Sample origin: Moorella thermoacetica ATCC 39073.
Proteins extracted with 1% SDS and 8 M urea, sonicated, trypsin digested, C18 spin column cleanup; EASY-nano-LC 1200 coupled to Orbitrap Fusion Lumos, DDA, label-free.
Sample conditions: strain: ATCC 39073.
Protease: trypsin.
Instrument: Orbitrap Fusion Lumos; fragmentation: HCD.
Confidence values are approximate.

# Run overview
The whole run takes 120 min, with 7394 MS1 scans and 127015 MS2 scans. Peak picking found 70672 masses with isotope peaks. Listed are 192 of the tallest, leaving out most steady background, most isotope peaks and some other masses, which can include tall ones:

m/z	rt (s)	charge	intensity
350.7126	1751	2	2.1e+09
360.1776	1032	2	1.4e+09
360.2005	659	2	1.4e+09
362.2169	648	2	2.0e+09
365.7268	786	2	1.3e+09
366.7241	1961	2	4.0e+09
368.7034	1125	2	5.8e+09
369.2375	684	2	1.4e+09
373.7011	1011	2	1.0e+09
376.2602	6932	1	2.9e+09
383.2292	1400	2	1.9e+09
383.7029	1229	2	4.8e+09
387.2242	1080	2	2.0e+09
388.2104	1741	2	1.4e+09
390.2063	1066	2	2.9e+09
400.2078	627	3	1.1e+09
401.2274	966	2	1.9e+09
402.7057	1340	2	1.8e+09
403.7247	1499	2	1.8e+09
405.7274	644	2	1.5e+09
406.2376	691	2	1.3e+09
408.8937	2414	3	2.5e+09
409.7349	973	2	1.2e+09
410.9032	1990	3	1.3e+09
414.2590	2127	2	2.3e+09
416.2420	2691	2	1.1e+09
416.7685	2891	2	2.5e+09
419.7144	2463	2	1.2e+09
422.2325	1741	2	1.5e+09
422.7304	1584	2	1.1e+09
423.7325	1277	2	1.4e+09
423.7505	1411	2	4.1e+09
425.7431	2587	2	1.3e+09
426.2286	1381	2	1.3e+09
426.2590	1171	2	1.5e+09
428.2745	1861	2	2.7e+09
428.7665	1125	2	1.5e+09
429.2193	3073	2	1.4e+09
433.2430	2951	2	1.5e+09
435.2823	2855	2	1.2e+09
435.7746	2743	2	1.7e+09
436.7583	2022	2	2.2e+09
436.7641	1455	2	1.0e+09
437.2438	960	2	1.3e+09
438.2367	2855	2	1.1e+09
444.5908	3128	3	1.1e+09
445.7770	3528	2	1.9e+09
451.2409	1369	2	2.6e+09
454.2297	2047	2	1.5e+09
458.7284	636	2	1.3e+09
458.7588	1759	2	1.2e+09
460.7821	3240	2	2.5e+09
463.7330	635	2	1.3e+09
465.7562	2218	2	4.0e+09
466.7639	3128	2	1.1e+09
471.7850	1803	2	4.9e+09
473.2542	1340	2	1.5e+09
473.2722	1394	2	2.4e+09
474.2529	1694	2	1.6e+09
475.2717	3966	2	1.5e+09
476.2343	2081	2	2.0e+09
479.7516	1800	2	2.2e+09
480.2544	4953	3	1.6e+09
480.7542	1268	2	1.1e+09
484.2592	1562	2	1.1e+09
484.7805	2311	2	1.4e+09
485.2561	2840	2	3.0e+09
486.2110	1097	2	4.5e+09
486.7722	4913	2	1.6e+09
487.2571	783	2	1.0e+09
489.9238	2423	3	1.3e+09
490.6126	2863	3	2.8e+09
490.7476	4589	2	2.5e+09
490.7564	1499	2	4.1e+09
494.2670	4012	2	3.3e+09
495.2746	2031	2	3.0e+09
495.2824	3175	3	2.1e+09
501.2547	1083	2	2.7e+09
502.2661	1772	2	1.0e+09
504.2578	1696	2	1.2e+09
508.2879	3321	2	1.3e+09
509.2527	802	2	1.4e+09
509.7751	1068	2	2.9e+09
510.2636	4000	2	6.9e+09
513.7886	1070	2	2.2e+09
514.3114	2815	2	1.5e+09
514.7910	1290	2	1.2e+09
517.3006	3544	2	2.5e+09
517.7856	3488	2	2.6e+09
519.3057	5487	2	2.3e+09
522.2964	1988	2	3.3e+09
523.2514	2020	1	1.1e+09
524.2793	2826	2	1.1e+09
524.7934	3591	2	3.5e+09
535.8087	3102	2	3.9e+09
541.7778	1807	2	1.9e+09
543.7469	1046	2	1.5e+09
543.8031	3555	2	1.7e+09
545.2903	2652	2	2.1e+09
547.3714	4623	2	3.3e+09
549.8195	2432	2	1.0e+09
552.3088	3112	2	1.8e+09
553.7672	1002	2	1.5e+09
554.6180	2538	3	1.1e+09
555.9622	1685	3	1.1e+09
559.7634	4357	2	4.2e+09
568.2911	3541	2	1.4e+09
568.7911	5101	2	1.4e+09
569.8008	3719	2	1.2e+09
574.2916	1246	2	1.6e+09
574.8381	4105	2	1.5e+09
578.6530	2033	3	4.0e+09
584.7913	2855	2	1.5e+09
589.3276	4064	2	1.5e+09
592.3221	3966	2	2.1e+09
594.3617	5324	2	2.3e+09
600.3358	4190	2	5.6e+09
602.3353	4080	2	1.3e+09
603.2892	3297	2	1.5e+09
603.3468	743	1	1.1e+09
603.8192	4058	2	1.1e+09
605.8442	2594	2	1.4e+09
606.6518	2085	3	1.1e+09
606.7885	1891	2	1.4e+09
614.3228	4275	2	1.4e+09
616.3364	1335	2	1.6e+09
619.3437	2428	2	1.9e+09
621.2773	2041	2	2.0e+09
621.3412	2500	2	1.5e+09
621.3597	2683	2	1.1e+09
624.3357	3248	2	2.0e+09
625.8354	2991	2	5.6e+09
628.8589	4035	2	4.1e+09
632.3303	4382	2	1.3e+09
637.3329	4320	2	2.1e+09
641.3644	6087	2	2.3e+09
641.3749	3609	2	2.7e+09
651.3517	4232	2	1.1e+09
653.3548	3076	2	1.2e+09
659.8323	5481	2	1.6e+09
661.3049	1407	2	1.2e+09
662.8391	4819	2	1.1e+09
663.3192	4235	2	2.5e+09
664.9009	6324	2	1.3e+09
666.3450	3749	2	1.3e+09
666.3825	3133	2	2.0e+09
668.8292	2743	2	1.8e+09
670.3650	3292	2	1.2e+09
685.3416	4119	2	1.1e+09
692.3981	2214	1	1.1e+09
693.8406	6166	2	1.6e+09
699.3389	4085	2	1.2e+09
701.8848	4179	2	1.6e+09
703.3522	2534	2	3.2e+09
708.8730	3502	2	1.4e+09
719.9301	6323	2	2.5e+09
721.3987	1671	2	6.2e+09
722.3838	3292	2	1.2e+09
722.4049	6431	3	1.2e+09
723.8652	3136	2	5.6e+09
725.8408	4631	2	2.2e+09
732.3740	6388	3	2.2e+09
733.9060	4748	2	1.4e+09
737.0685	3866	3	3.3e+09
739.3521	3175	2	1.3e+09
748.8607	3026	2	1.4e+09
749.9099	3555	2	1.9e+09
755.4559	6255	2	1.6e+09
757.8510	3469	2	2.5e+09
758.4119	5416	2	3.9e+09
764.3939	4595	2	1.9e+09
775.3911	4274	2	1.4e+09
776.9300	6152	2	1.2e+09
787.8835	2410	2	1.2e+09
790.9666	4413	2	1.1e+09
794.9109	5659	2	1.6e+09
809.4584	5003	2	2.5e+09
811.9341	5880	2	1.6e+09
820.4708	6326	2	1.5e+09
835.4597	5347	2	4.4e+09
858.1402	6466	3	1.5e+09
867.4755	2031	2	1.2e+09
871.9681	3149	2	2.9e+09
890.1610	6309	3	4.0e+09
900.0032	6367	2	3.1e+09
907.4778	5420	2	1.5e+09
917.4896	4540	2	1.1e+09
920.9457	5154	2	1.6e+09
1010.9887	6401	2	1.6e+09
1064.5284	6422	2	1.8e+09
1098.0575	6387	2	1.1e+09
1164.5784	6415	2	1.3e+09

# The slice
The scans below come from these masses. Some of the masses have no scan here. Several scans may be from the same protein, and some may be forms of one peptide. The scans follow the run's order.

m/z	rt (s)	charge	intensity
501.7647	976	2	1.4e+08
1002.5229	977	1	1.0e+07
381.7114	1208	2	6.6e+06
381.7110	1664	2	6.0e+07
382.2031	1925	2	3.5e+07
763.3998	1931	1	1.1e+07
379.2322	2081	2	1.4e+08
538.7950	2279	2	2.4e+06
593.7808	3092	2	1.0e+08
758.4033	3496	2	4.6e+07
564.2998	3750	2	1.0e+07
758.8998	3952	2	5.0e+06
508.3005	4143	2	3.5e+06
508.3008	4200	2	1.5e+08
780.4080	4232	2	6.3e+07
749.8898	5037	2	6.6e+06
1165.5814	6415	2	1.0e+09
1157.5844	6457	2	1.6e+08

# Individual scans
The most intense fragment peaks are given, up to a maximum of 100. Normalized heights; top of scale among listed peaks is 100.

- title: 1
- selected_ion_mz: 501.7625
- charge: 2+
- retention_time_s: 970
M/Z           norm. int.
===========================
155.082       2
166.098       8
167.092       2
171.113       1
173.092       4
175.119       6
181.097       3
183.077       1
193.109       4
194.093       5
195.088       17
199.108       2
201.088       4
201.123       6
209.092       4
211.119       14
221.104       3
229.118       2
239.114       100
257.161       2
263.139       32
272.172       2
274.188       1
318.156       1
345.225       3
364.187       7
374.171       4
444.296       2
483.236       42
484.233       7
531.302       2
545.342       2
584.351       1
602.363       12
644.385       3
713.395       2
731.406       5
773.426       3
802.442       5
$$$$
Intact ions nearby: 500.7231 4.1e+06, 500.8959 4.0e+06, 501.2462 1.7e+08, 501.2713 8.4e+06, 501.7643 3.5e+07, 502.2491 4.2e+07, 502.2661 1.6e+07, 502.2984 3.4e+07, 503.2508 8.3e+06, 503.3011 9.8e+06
Proposed peptide: EAAEGTVAVR 99%
From: Threonine--tRNA ligase (thrS, Q2RHM9)
Peak assignments:
173.092 a2
175.119 y1
183.077 b2-H2O
201.088 b2
257.161 y2-NH3
274.188 y2
345.225 y3
444.296 y4
545.342 y5
584.351 y6-H2O
602.363 y6
713.395 y7-H2O
731.406 y7
802.442 y8

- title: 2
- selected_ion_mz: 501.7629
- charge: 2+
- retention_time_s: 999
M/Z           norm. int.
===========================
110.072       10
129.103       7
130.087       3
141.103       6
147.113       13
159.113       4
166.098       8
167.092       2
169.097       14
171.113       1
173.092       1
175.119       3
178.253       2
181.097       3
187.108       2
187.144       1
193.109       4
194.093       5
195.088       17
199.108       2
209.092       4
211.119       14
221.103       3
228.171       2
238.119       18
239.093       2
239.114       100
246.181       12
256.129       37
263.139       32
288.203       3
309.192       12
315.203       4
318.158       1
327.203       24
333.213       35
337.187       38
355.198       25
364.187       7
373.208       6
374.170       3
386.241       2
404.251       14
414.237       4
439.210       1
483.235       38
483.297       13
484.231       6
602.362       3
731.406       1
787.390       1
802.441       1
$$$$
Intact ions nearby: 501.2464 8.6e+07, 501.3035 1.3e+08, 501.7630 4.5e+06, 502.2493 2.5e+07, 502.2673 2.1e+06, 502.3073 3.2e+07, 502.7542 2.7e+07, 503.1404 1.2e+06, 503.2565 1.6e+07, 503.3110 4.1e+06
The same precursor as scan 1 and at about the same time. Recurring here: that scan's y1, y6, y7 and y8.
Proposed peptide: EAAEGTVAVR 90%
From: Threonine--tRNA ligase (thrS, Q2RHM9)
Peak assignments:
173.092 a2
175.119 y1
602.362 y6
731.406 y7
802.441 y8

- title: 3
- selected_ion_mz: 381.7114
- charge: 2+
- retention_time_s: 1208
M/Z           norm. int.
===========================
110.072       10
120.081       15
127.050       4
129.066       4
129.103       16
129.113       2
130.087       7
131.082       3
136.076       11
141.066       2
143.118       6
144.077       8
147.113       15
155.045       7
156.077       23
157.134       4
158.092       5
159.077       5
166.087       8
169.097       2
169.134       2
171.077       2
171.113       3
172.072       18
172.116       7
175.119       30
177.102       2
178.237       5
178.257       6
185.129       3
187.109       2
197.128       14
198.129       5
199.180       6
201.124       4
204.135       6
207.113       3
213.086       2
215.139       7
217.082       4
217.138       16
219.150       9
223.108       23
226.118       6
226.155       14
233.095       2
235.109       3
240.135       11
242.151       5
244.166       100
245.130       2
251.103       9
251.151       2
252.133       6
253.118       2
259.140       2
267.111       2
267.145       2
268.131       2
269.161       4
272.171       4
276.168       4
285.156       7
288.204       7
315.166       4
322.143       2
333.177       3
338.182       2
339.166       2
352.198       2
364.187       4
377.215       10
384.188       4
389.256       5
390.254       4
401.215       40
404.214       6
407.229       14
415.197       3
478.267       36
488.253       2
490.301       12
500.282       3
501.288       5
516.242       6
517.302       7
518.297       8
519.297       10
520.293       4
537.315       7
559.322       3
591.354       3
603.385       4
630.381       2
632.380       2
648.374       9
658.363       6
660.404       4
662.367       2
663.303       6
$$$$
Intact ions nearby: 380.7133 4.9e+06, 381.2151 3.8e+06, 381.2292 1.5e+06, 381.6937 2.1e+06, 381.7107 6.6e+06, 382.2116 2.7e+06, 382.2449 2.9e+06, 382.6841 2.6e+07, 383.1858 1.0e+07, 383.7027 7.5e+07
Proposed peptide: NGIAYPK 99%
From: Transketolase subunit B (Moth_0237, Q2RLW7)
Peak assignments:
129.103 y1-H2O
130.087 y1-NH3
136.076 immonium Y
144.077 a2
147.113 y1
155.045 b2-NH3
172.072 b2
226.155 y2-H2O
242.151 internal GIA
244.166 y2
267.145 b3-H2O
268.131 b3-NH3
285.156 b3
338.182 b4-H2O
339.166 b4-NH3
407.229 y3
478.267 y4
591.354 y5
648.374 y6
Further peaks fit a co-eluting peptide: TGLITTR, 2+, precursor 381.23. Ions: b2 159.077, y1 175.119, y2 276.168, y3 377.215, y4 490.301, y5 603.385, y6 660.404

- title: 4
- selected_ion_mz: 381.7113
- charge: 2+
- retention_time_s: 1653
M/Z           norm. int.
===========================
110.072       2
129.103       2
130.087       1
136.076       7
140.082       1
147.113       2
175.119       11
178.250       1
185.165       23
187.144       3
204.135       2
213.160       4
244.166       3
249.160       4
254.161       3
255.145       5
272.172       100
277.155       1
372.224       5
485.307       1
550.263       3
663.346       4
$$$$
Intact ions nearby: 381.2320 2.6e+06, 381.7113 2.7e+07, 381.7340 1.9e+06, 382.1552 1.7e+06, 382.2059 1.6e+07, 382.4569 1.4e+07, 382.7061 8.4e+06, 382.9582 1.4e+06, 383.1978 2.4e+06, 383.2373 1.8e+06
Proposed peptide: NGIAYPK 90%
From: Transketolase subunit B (Moth_0237, Q2RLW7)
Peak assignments:
129.103 y1-H2O
130.087 y1-NH3
136.076 immonium Y
147.113 y1
244.166 y2

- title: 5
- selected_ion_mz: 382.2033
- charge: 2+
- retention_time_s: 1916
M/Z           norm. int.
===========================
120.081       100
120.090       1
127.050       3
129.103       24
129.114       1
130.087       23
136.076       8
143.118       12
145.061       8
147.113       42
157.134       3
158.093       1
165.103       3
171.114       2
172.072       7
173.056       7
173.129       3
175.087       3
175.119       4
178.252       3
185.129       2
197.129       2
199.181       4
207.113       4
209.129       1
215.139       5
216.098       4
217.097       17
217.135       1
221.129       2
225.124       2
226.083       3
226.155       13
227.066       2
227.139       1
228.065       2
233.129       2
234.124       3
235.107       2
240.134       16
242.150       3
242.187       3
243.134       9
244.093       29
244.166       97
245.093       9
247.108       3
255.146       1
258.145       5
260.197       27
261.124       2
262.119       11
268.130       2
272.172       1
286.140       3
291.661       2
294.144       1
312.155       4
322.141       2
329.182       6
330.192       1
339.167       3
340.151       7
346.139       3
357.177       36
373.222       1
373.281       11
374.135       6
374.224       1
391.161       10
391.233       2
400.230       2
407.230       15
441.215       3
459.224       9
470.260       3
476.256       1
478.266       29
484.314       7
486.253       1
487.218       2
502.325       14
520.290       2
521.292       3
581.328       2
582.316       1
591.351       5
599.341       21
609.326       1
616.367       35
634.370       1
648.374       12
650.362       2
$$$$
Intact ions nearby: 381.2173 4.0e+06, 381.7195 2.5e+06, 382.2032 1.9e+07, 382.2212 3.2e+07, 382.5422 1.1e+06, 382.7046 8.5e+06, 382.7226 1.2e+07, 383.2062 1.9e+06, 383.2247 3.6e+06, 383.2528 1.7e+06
Compared with scan 3, the neutral mass is about 0.98 Da heavier. The peaks in common include that scan's y1, y2, y3, y4, y5 and y6. Moved by the same mass: scan 3's b2 to 173.056, b3 to 286.140.
Proposed peptide: N(deam)GIAYPK 99%
From: Transketolase subunit B (Moth_0237, Q2RLW7)
Peak assignments:
129.103 y1-H2O
130.087 y1-NH3
136.076 immonium Y
145.061 a2
147.113 y1
173.056 b2
226.155 y2-H2O
227.139 y2-NH3
242.150 internal GIA
244.166 y2
258.145 a3
268.130 b3-H2O
286.140 b3
329.182 a4
339.167 b4-H2O
340.151 b4-NH3
357.177 b4
407.230 y3
478.266 y4
591.351 y5
648.374 y6

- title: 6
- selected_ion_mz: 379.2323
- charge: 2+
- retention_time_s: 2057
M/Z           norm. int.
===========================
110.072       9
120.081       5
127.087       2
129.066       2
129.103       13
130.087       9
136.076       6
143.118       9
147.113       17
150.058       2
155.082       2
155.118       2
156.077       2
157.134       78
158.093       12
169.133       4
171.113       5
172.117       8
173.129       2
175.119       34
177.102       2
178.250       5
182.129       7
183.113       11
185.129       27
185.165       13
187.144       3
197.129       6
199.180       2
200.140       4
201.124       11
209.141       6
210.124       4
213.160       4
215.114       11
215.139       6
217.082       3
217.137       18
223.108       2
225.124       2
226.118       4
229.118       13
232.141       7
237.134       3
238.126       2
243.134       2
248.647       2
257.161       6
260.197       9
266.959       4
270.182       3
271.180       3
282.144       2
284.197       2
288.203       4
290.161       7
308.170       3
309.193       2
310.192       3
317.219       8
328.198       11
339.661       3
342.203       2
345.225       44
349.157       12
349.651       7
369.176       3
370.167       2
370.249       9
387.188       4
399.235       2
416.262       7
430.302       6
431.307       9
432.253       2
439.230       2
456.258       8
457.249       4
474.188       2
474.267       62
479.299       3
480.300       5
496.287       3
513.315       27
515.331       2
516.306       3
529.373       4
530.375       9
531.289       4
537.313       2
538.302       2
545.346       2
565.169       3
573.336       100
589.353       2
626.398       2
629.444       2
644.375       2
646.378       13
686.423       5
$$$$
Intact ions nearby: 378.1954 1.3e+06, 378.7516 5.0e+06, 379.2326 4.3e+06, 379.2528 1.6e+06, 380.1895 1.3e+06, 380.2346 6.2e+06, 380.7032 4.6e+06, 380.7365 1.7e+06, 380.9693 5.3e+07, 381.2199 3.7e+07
Proposed peptide: ALVELGR 99%
From: Transketolase subunit B (Moth_0237, Q2RLW7)
Peak assignments:
143.118 internal LG-CO
157.134 a2
158.093 y1-NH3
171.113 internal LG
175.119 y1
185.129 b2
185.165 internal LV-CO
201.124 internal VE-CO
213.160 internal LV
215.114 y2-NH3
215.139 internal EL-CO
225.124 internal EL-H2O
229.118 internal VE
232.141 y2
243.134 internal EL
284.197 b3
328.198 y3-NH3
342.203 internal LVE
345.225 y3
456.258 y4-H2O
474.267 y4
573.336 y5
686.423 y6

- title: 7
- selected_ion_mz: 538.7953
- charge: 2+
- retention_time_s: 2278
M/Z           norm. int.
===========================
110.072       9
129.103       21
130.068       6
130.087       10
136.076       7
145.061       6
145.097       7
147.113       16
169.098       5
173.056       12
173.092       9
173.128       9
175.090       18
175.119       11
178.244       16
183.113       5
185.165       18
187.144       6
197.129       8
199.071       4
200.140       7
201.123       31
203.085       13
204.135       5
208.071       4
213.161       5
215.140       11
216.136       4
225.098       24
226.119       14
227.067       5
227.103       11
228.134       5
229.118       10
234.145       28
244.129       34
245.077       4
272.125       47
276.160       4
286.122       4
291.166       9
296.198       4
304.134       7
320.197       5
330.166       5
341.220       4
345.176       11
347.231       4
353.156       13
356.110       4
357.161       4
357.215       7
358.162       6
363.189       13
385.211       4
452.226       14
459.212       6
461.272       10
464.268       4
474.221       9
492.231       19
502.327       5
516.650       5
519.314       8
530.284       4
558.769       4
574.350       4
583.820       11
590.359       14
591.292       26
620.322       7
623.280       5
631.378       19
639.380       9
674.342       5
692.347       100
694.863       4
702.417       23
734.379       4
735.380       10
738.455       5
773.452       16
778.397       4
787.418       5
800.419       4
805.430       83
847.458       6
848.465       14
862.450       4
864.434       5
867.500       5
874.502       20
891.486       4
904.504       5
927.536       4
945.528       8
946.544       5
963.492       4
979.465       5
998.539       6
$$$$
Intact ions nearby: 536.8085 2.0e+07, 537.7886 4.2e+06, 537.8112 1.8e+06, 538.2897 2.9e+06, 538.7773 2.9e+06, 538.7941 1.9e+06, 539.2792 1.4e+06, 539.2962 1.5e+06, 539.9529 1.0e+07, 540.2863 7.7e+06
Proposed peptide: MATAAGLGLSGK 99%
From: Transketolase subunit B (Moth_0237, Q2RLW7)
Peak assignments:
129.103 y1-H2O
130.087 y1-NH3
147.113 y1
175.090 a2
203.085 b2
204.135 y2
286.122 b3-H2O
291.166 y3
304.134 b3
357.161 b4-H2O
461.272 y5
464.268 y11-H2O++
530.284 precursor-NH3++
631.378 y7
702.417 y8
773.452 y9
874.502 y10
927.536 y11-H2O

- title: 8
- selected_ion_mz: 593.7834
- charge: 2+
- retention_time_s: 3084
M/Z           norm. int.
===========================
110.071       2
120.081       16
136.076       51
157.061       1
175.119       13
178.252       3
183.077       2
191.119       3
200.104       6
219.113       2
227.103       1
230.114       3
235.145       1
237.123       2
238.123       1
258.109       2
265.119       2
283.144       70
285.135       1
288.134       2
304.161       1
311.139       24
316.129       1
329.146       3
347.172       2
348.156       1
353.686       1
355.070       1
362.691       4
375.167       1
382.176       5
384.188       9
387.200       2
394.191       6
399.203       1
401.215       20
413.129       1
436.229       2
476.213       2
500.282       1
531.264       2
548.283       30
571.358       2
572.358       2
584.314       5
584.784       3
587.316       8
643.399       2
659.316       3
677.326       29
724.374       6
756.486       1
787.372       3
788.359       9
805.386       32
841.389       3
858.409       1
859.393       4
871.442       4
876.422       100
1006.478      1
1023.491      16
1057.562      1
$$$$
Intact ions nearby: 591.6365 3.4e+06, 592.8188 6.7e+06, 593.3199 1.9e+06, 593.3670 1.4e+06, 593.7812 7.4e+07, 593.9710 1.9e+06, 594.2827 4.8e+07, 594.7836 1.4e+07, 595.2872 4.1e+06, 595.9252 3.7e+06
Proposed peptide: YFAQEFPER 99%
From: Transketolase subunit B (Moth_0237, Q2RLW7)
Peak assignments:
120.081 immonium F
136.076 immonium Y
175.119 y1
191.119 internal FA-CO
200.104 internal AQ
219.113 internal FA
227.103 internal PE
230.114 internal QE-CO
258.109 internal QE
283.144 a2
304.161 y2
311.139 b2
329.146 internal AQE
347.172 internal FAQ
382.176 b3
384.188 y3-NH3
394.191 y6-H2O++
401.215 y3
476.213 internal FAQE
548.283 y4
659.316 y5-H2O
677.326 y5
787.372 y6-H2O
788.359 y6-NH3
805.386 y6
858.409 y7-H2O
859.393 y7-NH3
876.422 y7
1023.491 y8

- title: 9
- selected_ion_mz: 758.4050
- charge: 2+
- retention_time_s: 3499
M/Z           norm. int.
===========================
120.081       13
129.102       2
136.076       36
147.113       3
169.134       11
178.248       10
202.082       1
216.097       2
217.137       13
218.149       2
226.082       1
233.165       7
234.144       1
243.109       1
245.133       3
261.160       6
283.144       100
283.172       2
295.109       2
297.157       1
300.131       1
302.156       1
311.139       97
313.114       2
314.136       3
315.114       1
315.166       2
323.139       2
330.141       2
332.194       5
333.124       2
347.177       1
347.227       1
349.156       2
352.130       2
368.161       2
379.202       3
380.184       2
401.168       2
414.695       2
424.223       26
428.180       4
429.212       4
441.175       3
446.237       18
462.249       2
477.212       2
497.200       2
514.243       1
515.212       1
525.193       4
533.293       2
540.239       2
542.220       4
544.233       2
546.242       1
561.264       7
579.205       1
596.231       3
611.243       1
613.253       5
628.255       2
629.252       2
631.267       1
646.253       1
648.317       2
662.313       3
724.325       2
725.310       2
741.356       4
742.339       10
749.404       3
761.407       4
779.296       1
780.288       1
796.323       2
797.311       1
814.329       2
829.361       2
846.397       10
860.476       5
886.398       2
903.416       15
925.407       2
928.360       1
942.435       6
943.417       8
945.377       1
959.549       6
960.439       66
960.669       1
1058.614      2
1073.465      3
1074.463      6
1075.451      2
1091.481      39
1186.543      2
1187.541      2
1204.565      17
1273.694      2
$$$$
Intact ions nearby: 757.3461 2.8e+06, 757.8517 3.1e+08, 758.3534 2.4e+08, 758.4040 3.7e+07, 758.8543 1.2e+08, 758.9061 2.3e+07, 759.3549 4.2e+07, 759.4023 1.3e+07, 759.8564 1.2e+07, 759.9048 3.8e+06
Proposed peptide: QNSQVVVLDADLSK 90%
From: Transketolase subunit B (Moth_0237, Q2RLW7)
Peak assignments:
129.102 y1-H2O
147.113 y1
226.082 b2-NH3
234.144 y2
243.109 b2
313.114 b3-NH3
330.141 b3
347.227 y3
441.175 b4-NH3
462.249 y4
533.293 y5
540.239 b5-NH3
648.317 y6
749.404 precursor-H2O++
761.407 y7
860.476 y8
959.549 y9
1058.614 y10
1273.694 y12
Further peaks fit a co-eluting peptide: YFLMGGSPTDNNAK, 2+, precursor 757.85. Ions: y2 218.149, b2 311.139, y3 332.194, b3 424.223, y4 446.237, y5 561.264, y6 662.313, y8 846.397, y9 903.416, y10 960.439, y11 1091.481, y12 1204.565

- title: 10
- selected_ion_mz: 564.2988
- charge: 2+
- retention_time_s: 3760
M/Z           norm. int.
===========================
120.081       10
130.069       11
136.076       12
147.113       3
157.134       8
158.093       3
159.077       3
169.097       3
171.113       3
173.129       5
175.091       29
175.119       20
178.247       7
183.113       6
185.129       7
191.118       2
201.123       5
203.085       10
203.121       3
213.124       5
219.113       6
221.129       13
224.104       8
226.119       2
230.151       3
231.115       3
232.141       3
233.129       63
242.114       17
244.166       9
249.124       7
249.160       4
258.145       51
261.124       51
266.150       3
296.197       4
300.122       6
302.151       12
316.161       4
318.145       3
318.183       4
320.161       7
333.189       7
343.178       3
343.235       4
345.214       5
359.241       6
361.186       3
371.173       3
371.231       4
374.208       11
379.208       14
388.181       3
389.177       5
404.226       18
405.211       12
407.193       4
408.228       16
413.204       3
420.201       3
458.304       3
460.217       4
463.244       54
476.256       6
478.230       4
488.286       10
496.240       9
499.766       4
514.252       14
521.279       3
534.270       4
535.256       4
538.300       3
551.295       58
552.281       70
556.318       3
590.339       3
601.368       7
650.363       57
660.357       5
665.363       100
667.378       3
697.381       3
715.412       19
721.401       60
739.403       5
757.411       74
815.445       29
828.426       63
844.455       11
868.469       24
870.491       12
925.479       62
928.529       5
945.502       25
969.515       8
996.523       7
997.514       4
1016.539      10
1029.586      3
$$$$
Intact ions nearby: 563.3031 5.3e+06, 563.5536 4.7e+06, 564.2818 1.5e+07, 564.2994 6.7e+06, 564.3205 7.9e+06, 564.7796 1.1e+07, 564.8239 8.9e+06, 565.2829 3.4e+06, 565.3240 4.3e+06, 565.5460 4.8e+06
Proposed peptide: ASTFAVFATGR 99%
From: Transketolase subunit B (Moth_0237, Q2RLW7)
Peak assignments:
120.081 immonium F
158.093 y1-NH3
159.077 b2
175.119 y1
232.141 y2
242.114 b3-H2O
302.151 internal TFA-H2O
316.161 y3-NH3
318.183 internal FAV
320.161 internal TFA
333.189 y3
404.226 y4
407.193 b4
460.217 b5-H2O
476.256 y9-H2O++
478.230 b5
534.270 y5-NH3
551.295 y5
650.363 y6
721.401 y7
868.469 y8
969.515 y9

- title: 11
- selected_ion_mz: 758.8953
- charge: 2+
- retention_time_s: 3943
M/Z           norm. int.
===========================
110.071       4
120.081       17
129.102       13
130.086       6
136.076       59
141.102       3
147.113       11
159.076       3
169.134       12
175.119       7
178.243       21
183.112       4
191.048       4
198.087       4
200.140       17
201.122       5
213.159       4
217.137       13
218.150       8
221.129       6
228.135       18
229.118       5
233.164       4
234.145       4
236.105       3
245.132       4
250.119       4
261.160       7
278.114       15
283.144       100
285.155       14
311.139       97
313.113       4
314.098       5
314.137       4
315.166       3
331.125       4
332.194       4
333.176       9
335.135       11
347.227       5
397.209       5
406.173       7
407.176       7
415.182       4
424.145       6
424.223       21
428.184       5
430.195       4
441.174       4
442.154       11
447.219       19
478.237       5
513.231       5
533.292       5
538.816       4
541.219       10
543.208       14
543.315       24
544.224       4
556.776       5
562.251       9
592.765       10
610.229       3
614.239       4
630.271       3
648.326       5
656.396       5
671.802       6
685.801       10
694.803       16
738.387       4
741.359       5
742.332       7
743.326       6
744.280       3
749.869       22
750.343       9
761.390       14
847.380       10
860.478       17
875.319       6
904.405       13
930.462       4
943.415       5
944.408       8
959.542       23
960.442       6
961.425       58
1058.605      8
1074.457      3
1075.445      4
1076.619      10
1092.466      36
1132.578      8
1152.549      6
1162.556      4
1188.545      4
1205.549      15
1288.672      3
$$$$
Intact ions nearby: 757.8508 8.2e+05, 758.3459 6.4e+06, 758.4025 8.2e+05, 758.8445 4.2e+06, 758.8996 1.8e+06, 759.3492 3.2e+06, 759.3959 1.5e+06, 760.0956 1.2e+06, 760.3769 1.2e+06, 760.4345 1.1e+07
Compared with scan 9, this peptide measures about 0.98 Da heavier. Shared peaks include scan 9's y2, y3, y5, y6, y7, y8, y9 and y10. Shifted by that mass: that scan's b3 to 331.125.
Proposed peptide: QN(deam)SQVVVLDADLSK 85%; or Q(deam)NSQVVVLDADLSK 5%
From: Transketolase subunit B (Moth_0237, Q2RLW7)
Peak assignments (first sequence):
129.102 y1-H2O
130.086 y1-NH3
147.113 y1
234.145 y2
313.113 b3-H2O
314.098 b3-NH3
331.125 b3
347.227 y3
441.174 b4-H2O
442.154 b4-NH3
533.292 y5
541.219 b5-NH3
648.326 y6
738.387 b7-H2O
761.390 y7
860.478 y8
959.542 y9
1058.605 y10
1152.549 b11-H2O

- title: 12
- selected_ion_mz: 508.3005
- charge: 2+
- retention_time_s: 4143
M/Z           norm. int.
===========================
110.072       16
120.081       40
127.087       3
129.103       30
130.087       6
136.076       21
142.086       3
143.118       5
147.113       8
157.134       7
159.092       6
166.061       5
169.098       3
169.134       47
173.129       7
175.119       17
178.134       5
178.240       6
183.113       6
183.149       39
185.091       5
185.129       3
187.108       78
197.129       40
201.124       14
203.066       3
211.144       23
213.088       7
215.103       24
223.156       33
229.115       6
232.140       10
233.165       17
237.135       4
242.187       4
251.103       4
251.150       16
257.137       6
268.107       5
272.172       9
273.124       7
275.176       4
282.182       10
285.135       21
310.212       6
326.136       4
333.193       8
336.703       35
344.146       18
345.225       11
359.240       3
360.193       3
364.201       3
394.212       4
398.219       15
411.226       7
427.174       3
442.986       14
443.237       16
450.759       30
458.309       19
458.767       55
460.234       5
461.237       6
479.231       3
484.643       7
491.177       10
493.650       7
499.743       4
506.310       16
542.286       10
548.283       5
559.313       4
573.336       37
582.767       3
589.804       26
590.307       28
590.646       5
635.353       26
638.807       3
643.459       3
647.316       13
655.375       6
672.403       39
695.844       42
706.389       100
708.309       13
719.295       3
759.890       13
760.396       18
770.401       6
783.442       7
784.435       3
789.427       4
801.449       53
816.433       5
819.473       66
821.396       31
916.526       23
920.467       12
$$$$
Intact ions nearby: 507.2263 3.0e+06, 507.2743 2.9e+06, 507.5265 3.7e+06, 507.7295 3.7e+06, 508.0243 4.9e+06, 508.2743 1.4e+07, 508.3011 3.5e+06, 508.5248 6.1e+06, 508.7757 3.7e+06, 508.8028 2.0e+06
Proposed peptide: VPLAEFIAR 99%
From: Threonine--tRNA ligase (thrS, Q2RHM9)
Peak assignments:
120.081 immonium F
169.134 a2
175.119 y1
197.129 b2
282.182 internal PLA
310.212 b3
359.240 y3
411.226 internal PLAE
458.767 y8++
461.237 internal LAEF
506.310 y4
635.353 y5
706.389 y6
819.473 y7
916.526 y8

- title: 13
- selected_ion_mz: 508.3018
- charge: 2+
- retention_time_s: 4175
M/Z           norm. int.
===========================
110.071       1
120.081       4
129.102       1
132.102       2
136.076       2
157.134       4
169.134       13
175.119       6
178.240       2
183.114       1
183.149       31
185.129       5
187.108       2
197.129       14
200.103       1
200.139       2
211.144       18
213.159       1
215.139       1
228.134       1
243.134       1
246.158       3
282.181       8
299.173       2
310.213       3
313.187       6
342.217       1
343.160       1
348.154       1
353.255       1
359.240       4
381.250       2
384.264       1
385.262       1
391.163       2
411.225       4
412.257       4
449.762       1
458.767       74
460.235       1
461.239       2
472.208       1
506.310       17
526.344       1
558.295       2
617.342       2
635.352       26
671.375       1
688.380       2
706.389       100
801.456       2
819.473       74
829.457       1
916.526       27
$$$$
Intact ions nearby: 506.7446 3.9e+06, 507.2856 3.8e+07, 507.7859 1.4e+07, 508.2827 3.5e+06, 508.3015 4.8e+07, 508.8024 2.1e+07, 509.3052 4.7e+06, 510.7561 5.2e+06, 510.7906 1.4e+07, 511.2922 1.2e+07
The same precursor as scan 12. The peaks in common include scan 12's y1, y3, y4, y5, y6, y7, y8 and y8++.
Proposed peptide: VPLAEFIAR 99%
From: Threonine--tRNA ligase (thrS, Q2RHM9)
Peak assignments:
120.081 immonium F
157.134 internal LA-CO
169.134 a2
175.119 y1
183.149 internal PL-CO
185.129 internal LA
197.129 b2
211.144 internal PL
246.158 y2
282.181 internal PLA
310.213 b3
342.217 y3-NH3
348.154 internal AEF
353.255 a4
359.240 y3
381.250 b4
411.225 internal PLAE
449.762 y8-H2O++
458.767 y8++
461.239 internal LAEF
506.310 y4
558.295 internal PLAEF
617.342 y5-H2O
635.352 y5
671.375 internal PLAEFI
688.380 y6-H2O
706.389 y6
801.456 y7-H2O
819.473 y7
916.526 y8

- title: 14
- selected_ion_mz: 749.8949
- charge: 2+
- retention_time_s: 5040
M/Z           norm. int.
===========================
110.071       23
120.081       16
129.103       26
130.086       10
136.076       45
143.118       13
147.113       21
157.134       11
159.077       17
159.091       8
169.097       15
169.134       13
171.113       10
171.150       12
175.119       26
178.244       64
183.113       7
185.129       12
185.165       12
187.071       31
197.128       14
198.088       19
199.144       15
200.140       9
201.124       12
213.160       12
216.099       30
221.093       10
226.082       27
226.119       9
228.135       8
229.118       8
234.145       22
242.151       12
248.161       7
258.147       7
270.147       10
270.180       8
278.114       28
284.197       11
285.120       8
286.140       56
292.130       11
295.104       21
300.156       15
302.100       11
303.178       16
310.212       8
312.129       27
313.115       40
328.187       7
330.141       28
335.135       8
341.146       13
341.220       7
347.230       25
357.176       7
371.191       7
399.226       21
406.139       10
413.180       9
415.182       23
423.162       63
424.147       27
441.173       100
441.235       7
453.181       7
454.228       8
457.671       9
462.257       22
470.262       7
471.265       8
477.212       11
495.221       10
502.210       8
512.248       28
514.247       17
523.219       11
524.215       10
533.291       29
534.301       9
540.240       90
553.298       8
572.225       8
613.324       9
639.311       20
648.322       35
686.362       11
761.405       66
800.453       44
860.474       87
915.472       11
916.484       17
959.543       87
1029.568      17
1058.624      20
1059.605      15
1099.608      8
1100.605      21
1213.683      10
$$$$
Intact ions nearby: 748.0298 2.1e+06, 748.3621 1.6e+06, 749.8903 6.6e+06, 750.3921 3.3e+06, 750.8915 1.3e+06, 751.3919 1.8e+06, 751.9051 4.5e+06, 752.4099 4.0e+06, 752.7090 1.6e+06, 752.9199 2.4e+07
Relative to scan 9, this peptide measures about 17.02 Da lighter. The peaks in common include that scan's y2, y3, y4, y5, y6, y7, y8 and y9. Shifted by that mass: scan 9's b2 to 226.082, b3 to 313.115.
Proposed peptide: (pyro)-QNSQVVVLDADLSK 99%
From: Transketolase subunit B (Moth_0237, Q2RLW7)
Peak assignments:
129.103 y1-H2O
130.086 y1-NH3
147.113 y1
171.150 internal VV-CO
183.113 internal LS-H2O
185.165 internal VL-CO
198.088 a2
199.144 internal VV
200.140 internal QV-CO
201.124 internal LS
213.160 internal VL
216.099 internal SQ
226.082 b2
228.135 internal QV
229.118 internal LD
234.145 y2
285.120 a3
295.104 b3-H2O
300.156 internal LDA
302.100 internal DAD
312.129 internal NSQ-H2O
313.115 b3
328.187 internal VLD
330.141 internal NSQ
347.230 y3
413.180 a4
415.182 internal LDAD
423.162 b4-H2O
424.147 b4-NH3
441.173 b4
462.257 y4
471.265 y9-H2O++
512.248 a5
523.219 b5-NH3
533.291 y5
540.240 b5
639.311 b6
648.322 y6
761.405 y7
860.474 y8
959.543 y9
Further peaks fit a co-eluting peptide: DAVIALDPAGDLVTK, 2+, precursor 749.41. Ions: b2 187.071, y2 248.161, b3 286.140, b4 399.226, b5 470.262, y8 800.453, y11 1099.608

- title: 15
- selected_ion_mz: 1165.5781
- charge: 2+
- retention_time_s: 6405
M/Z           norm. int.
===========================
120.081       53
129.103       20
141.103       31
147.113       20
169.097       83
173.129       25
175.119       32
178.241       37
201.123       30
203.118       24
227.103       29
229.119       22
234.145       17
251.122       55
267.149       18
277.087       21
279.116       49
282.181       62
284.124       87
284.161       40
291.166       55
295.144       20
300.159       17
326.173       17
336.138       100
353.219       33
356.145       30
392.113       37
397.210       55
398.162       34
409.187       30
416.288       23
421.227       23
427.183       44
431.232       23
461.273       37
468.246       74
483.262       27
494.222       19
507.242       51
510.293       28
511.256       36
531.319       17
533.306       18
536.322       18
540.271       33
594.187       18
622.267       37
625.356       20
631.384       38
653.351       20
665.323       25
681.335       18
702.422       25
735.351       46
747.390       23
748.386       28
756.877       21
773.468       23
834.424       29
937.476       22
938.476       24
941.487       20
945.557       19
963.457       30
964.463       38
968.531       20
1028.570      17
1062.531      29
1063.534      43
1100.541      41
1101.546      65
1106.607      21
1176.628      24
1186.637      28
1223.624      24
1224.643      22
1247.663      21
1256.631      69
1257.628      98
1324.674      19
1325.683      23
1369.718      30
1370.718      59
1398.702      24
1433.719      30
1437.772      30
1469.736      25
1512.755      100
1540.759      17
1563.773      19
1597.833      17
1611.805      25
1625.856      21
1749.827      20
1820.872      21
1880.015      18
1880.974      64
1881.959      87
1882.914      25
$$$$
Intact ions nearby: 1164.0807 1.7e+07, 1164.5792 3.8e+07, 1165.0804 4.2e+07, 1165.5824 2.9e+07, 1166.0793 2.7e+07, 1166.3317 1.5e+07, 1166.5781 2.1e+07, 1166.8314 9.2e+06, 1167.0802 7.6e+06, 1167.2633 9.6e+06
Compared with scan 7, this peptide measures about 1253.57 Da heavier. Recurring here: that scan's y1, y3, y5, y7 and y8.
Proposed peptide: FFNMGIAEQSLM(ox)ATAAGLGLSGK 70%; or FFNM(ox)GIAEQSLMATAAGLGLSGK 20%
From: Transketolase subunit B (Moth_0237, Q2RLW7)
Peak assignments (first sequence):
120.081 immonium F
129.103 y1-H2O
147.113 y1
267.149 a2
291.166 y3
295.144 b2
409.187 b3
461.273 y5
631.384 y7
702.422 y8
1028.570 y12-CH4SO

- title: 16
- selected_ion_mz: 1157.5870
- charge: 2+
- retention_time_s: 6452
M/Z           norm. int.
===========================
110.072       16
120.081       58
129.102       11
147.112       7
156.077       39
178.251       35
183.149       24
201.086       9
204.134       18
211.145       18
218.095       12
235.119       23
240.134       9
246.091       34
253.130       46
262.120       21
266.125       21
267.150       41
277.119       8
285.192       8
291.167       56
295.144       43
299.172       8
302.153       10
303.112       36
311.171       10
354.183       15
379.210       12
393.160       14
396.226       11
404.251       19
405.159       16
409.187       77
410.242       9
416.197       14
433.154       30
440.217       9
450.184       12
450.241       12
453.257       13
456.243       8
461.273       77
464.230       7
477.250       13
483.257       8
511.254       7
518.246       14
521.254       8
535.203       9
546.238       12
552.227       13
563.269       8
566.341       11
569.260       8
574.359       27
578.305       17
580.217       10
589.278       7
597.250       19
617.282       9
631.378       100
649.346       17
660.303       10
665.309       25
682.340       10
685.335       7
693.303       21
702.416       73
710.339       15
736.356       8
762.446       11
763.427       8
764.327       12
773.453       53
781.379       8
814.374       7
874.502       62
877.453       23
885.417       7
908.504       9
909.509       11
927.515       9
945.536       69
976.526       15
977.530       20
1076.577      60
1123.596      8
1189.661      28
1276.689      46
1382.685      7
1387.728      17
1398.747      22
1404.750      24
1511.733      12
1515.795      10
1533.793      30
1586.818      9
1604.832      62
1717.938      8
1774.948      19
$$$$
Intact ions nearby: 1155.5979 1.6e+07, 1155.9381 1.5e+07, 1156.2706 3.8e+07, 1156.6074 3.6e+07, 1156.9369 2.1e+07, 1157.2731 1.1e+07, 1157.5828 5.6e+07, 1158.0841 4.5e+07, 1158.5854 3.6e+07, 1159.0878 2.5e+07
Compared with scan 7, this peptide measures about 1237.58 Da heavier. Recurring here: scan 7's y1, y2, y3, y5, y7, y8, y9 and y10.
Proposed peptide: FFNMGIAEQSLMATAAGLGLSGK 99%
From: Transketolase subunit B (Moth_0237, Q2RLW7)
Peak assignments:
120.081 immonium F
129.102 y1-H2O
147.112 y1
201.086 internal AE
204.134 y2
218.095 internal NM-CO
246.091 internal NM
262.120 internal FN
267.150 a2
291.167 y3
295.144 b2
299.172 internal AGLG
302.153 internal MGI
303.112 internal NMG
393.160 internal FNM
404.251 y4
409.187 b3
416.197 internal NMGI
450.184 internal FNMG
461.273 y5
574.359 y6
597.250 b5
631.378 y7
682.340 a6
693.303 b6-NH3
702.416 y8
710.339 b6
773.453 y9
781.379 b7
874.502 y10
945.536 y11
1076.577 y12
1189.661 y13
1276.689 y14
1387.728 y15-NH3
1404.750 y15
1515.795 y16-H2O
1533.793 y16
1586.818 y17-H2O
1604.832 y17
1774.948 y19

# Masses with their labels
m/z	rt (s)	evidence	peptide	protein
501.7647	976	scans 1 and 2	EAAEGTVAVR	thrS
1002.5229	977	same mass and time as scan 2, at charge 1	EAAEGTVAVR	thrS
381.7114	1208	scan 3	NGIAYPK	Transketolase subunit B (Q2RLW7)
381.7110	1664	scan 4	NGIAYPK	Transketolase subunit B (Q2RLW7)
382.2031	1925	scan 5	N(deam)GIAYPK	Transketolase subunit B (Q2RLW7)
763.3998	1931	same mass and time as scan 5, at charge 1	N(deam)GIAYPK	Transketolase subunit B (Q2RLW7)
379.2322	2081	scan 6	ALVELGR	Transketolase subunit B (Q2RLW7)
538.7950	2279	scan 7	MATAAGLGLSGK	Transketolase subunit B (Q2RLW7)
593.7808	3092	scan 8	YFAQEFPER	Transketolase subunit B (Q2RLW7)
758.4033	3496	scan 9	QNSQVVVLDADLSK	Transketolase subunit B (Q2RLW7)
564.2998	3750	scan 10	ASTFAVFATGR	Transketolase subunit B (Q2RLW7)
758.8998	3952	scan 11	QN(deam)SQVVVLDADLSK (site uncertain)	Transketolase subunit B (Q2RLW7)
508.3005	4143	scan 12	VPLAEFIAR	thrS
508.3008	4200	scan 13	VPLAEFIAR	thrS
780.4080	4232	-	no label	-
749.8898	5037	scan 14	(pyro)-QNSQVVVLDADLSK	Transketolase subunit B (Q2RLW7)
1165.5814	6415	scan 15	FFNMGIAEQSLM(ox)ATAAGLGLSGK (site uncertain)	Transketolase subunit B (Q2RLW7)
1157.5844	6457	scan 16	FFNMGIAEQSLMATAAGLGLSGK	Transketolase subunit B (Q2RLW7)

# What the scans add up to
- Scans 1, 2, 12 and 13: 2 peptides of Threonine--tRNA ligase (thrS, Q2RHM9). These scans cover residues 597-606 and 616-624 of its 633 residues.
- Scans 3, 4, 5, 6, 7, 8, 9, 10, 11, 14, 15 and 16: 7 peptides of Transketolase subunit B (Moth_0237, Q2RLW7). These scans cover residues 13-33, 39-70, 74-84 and 91-97 of its 311 residues.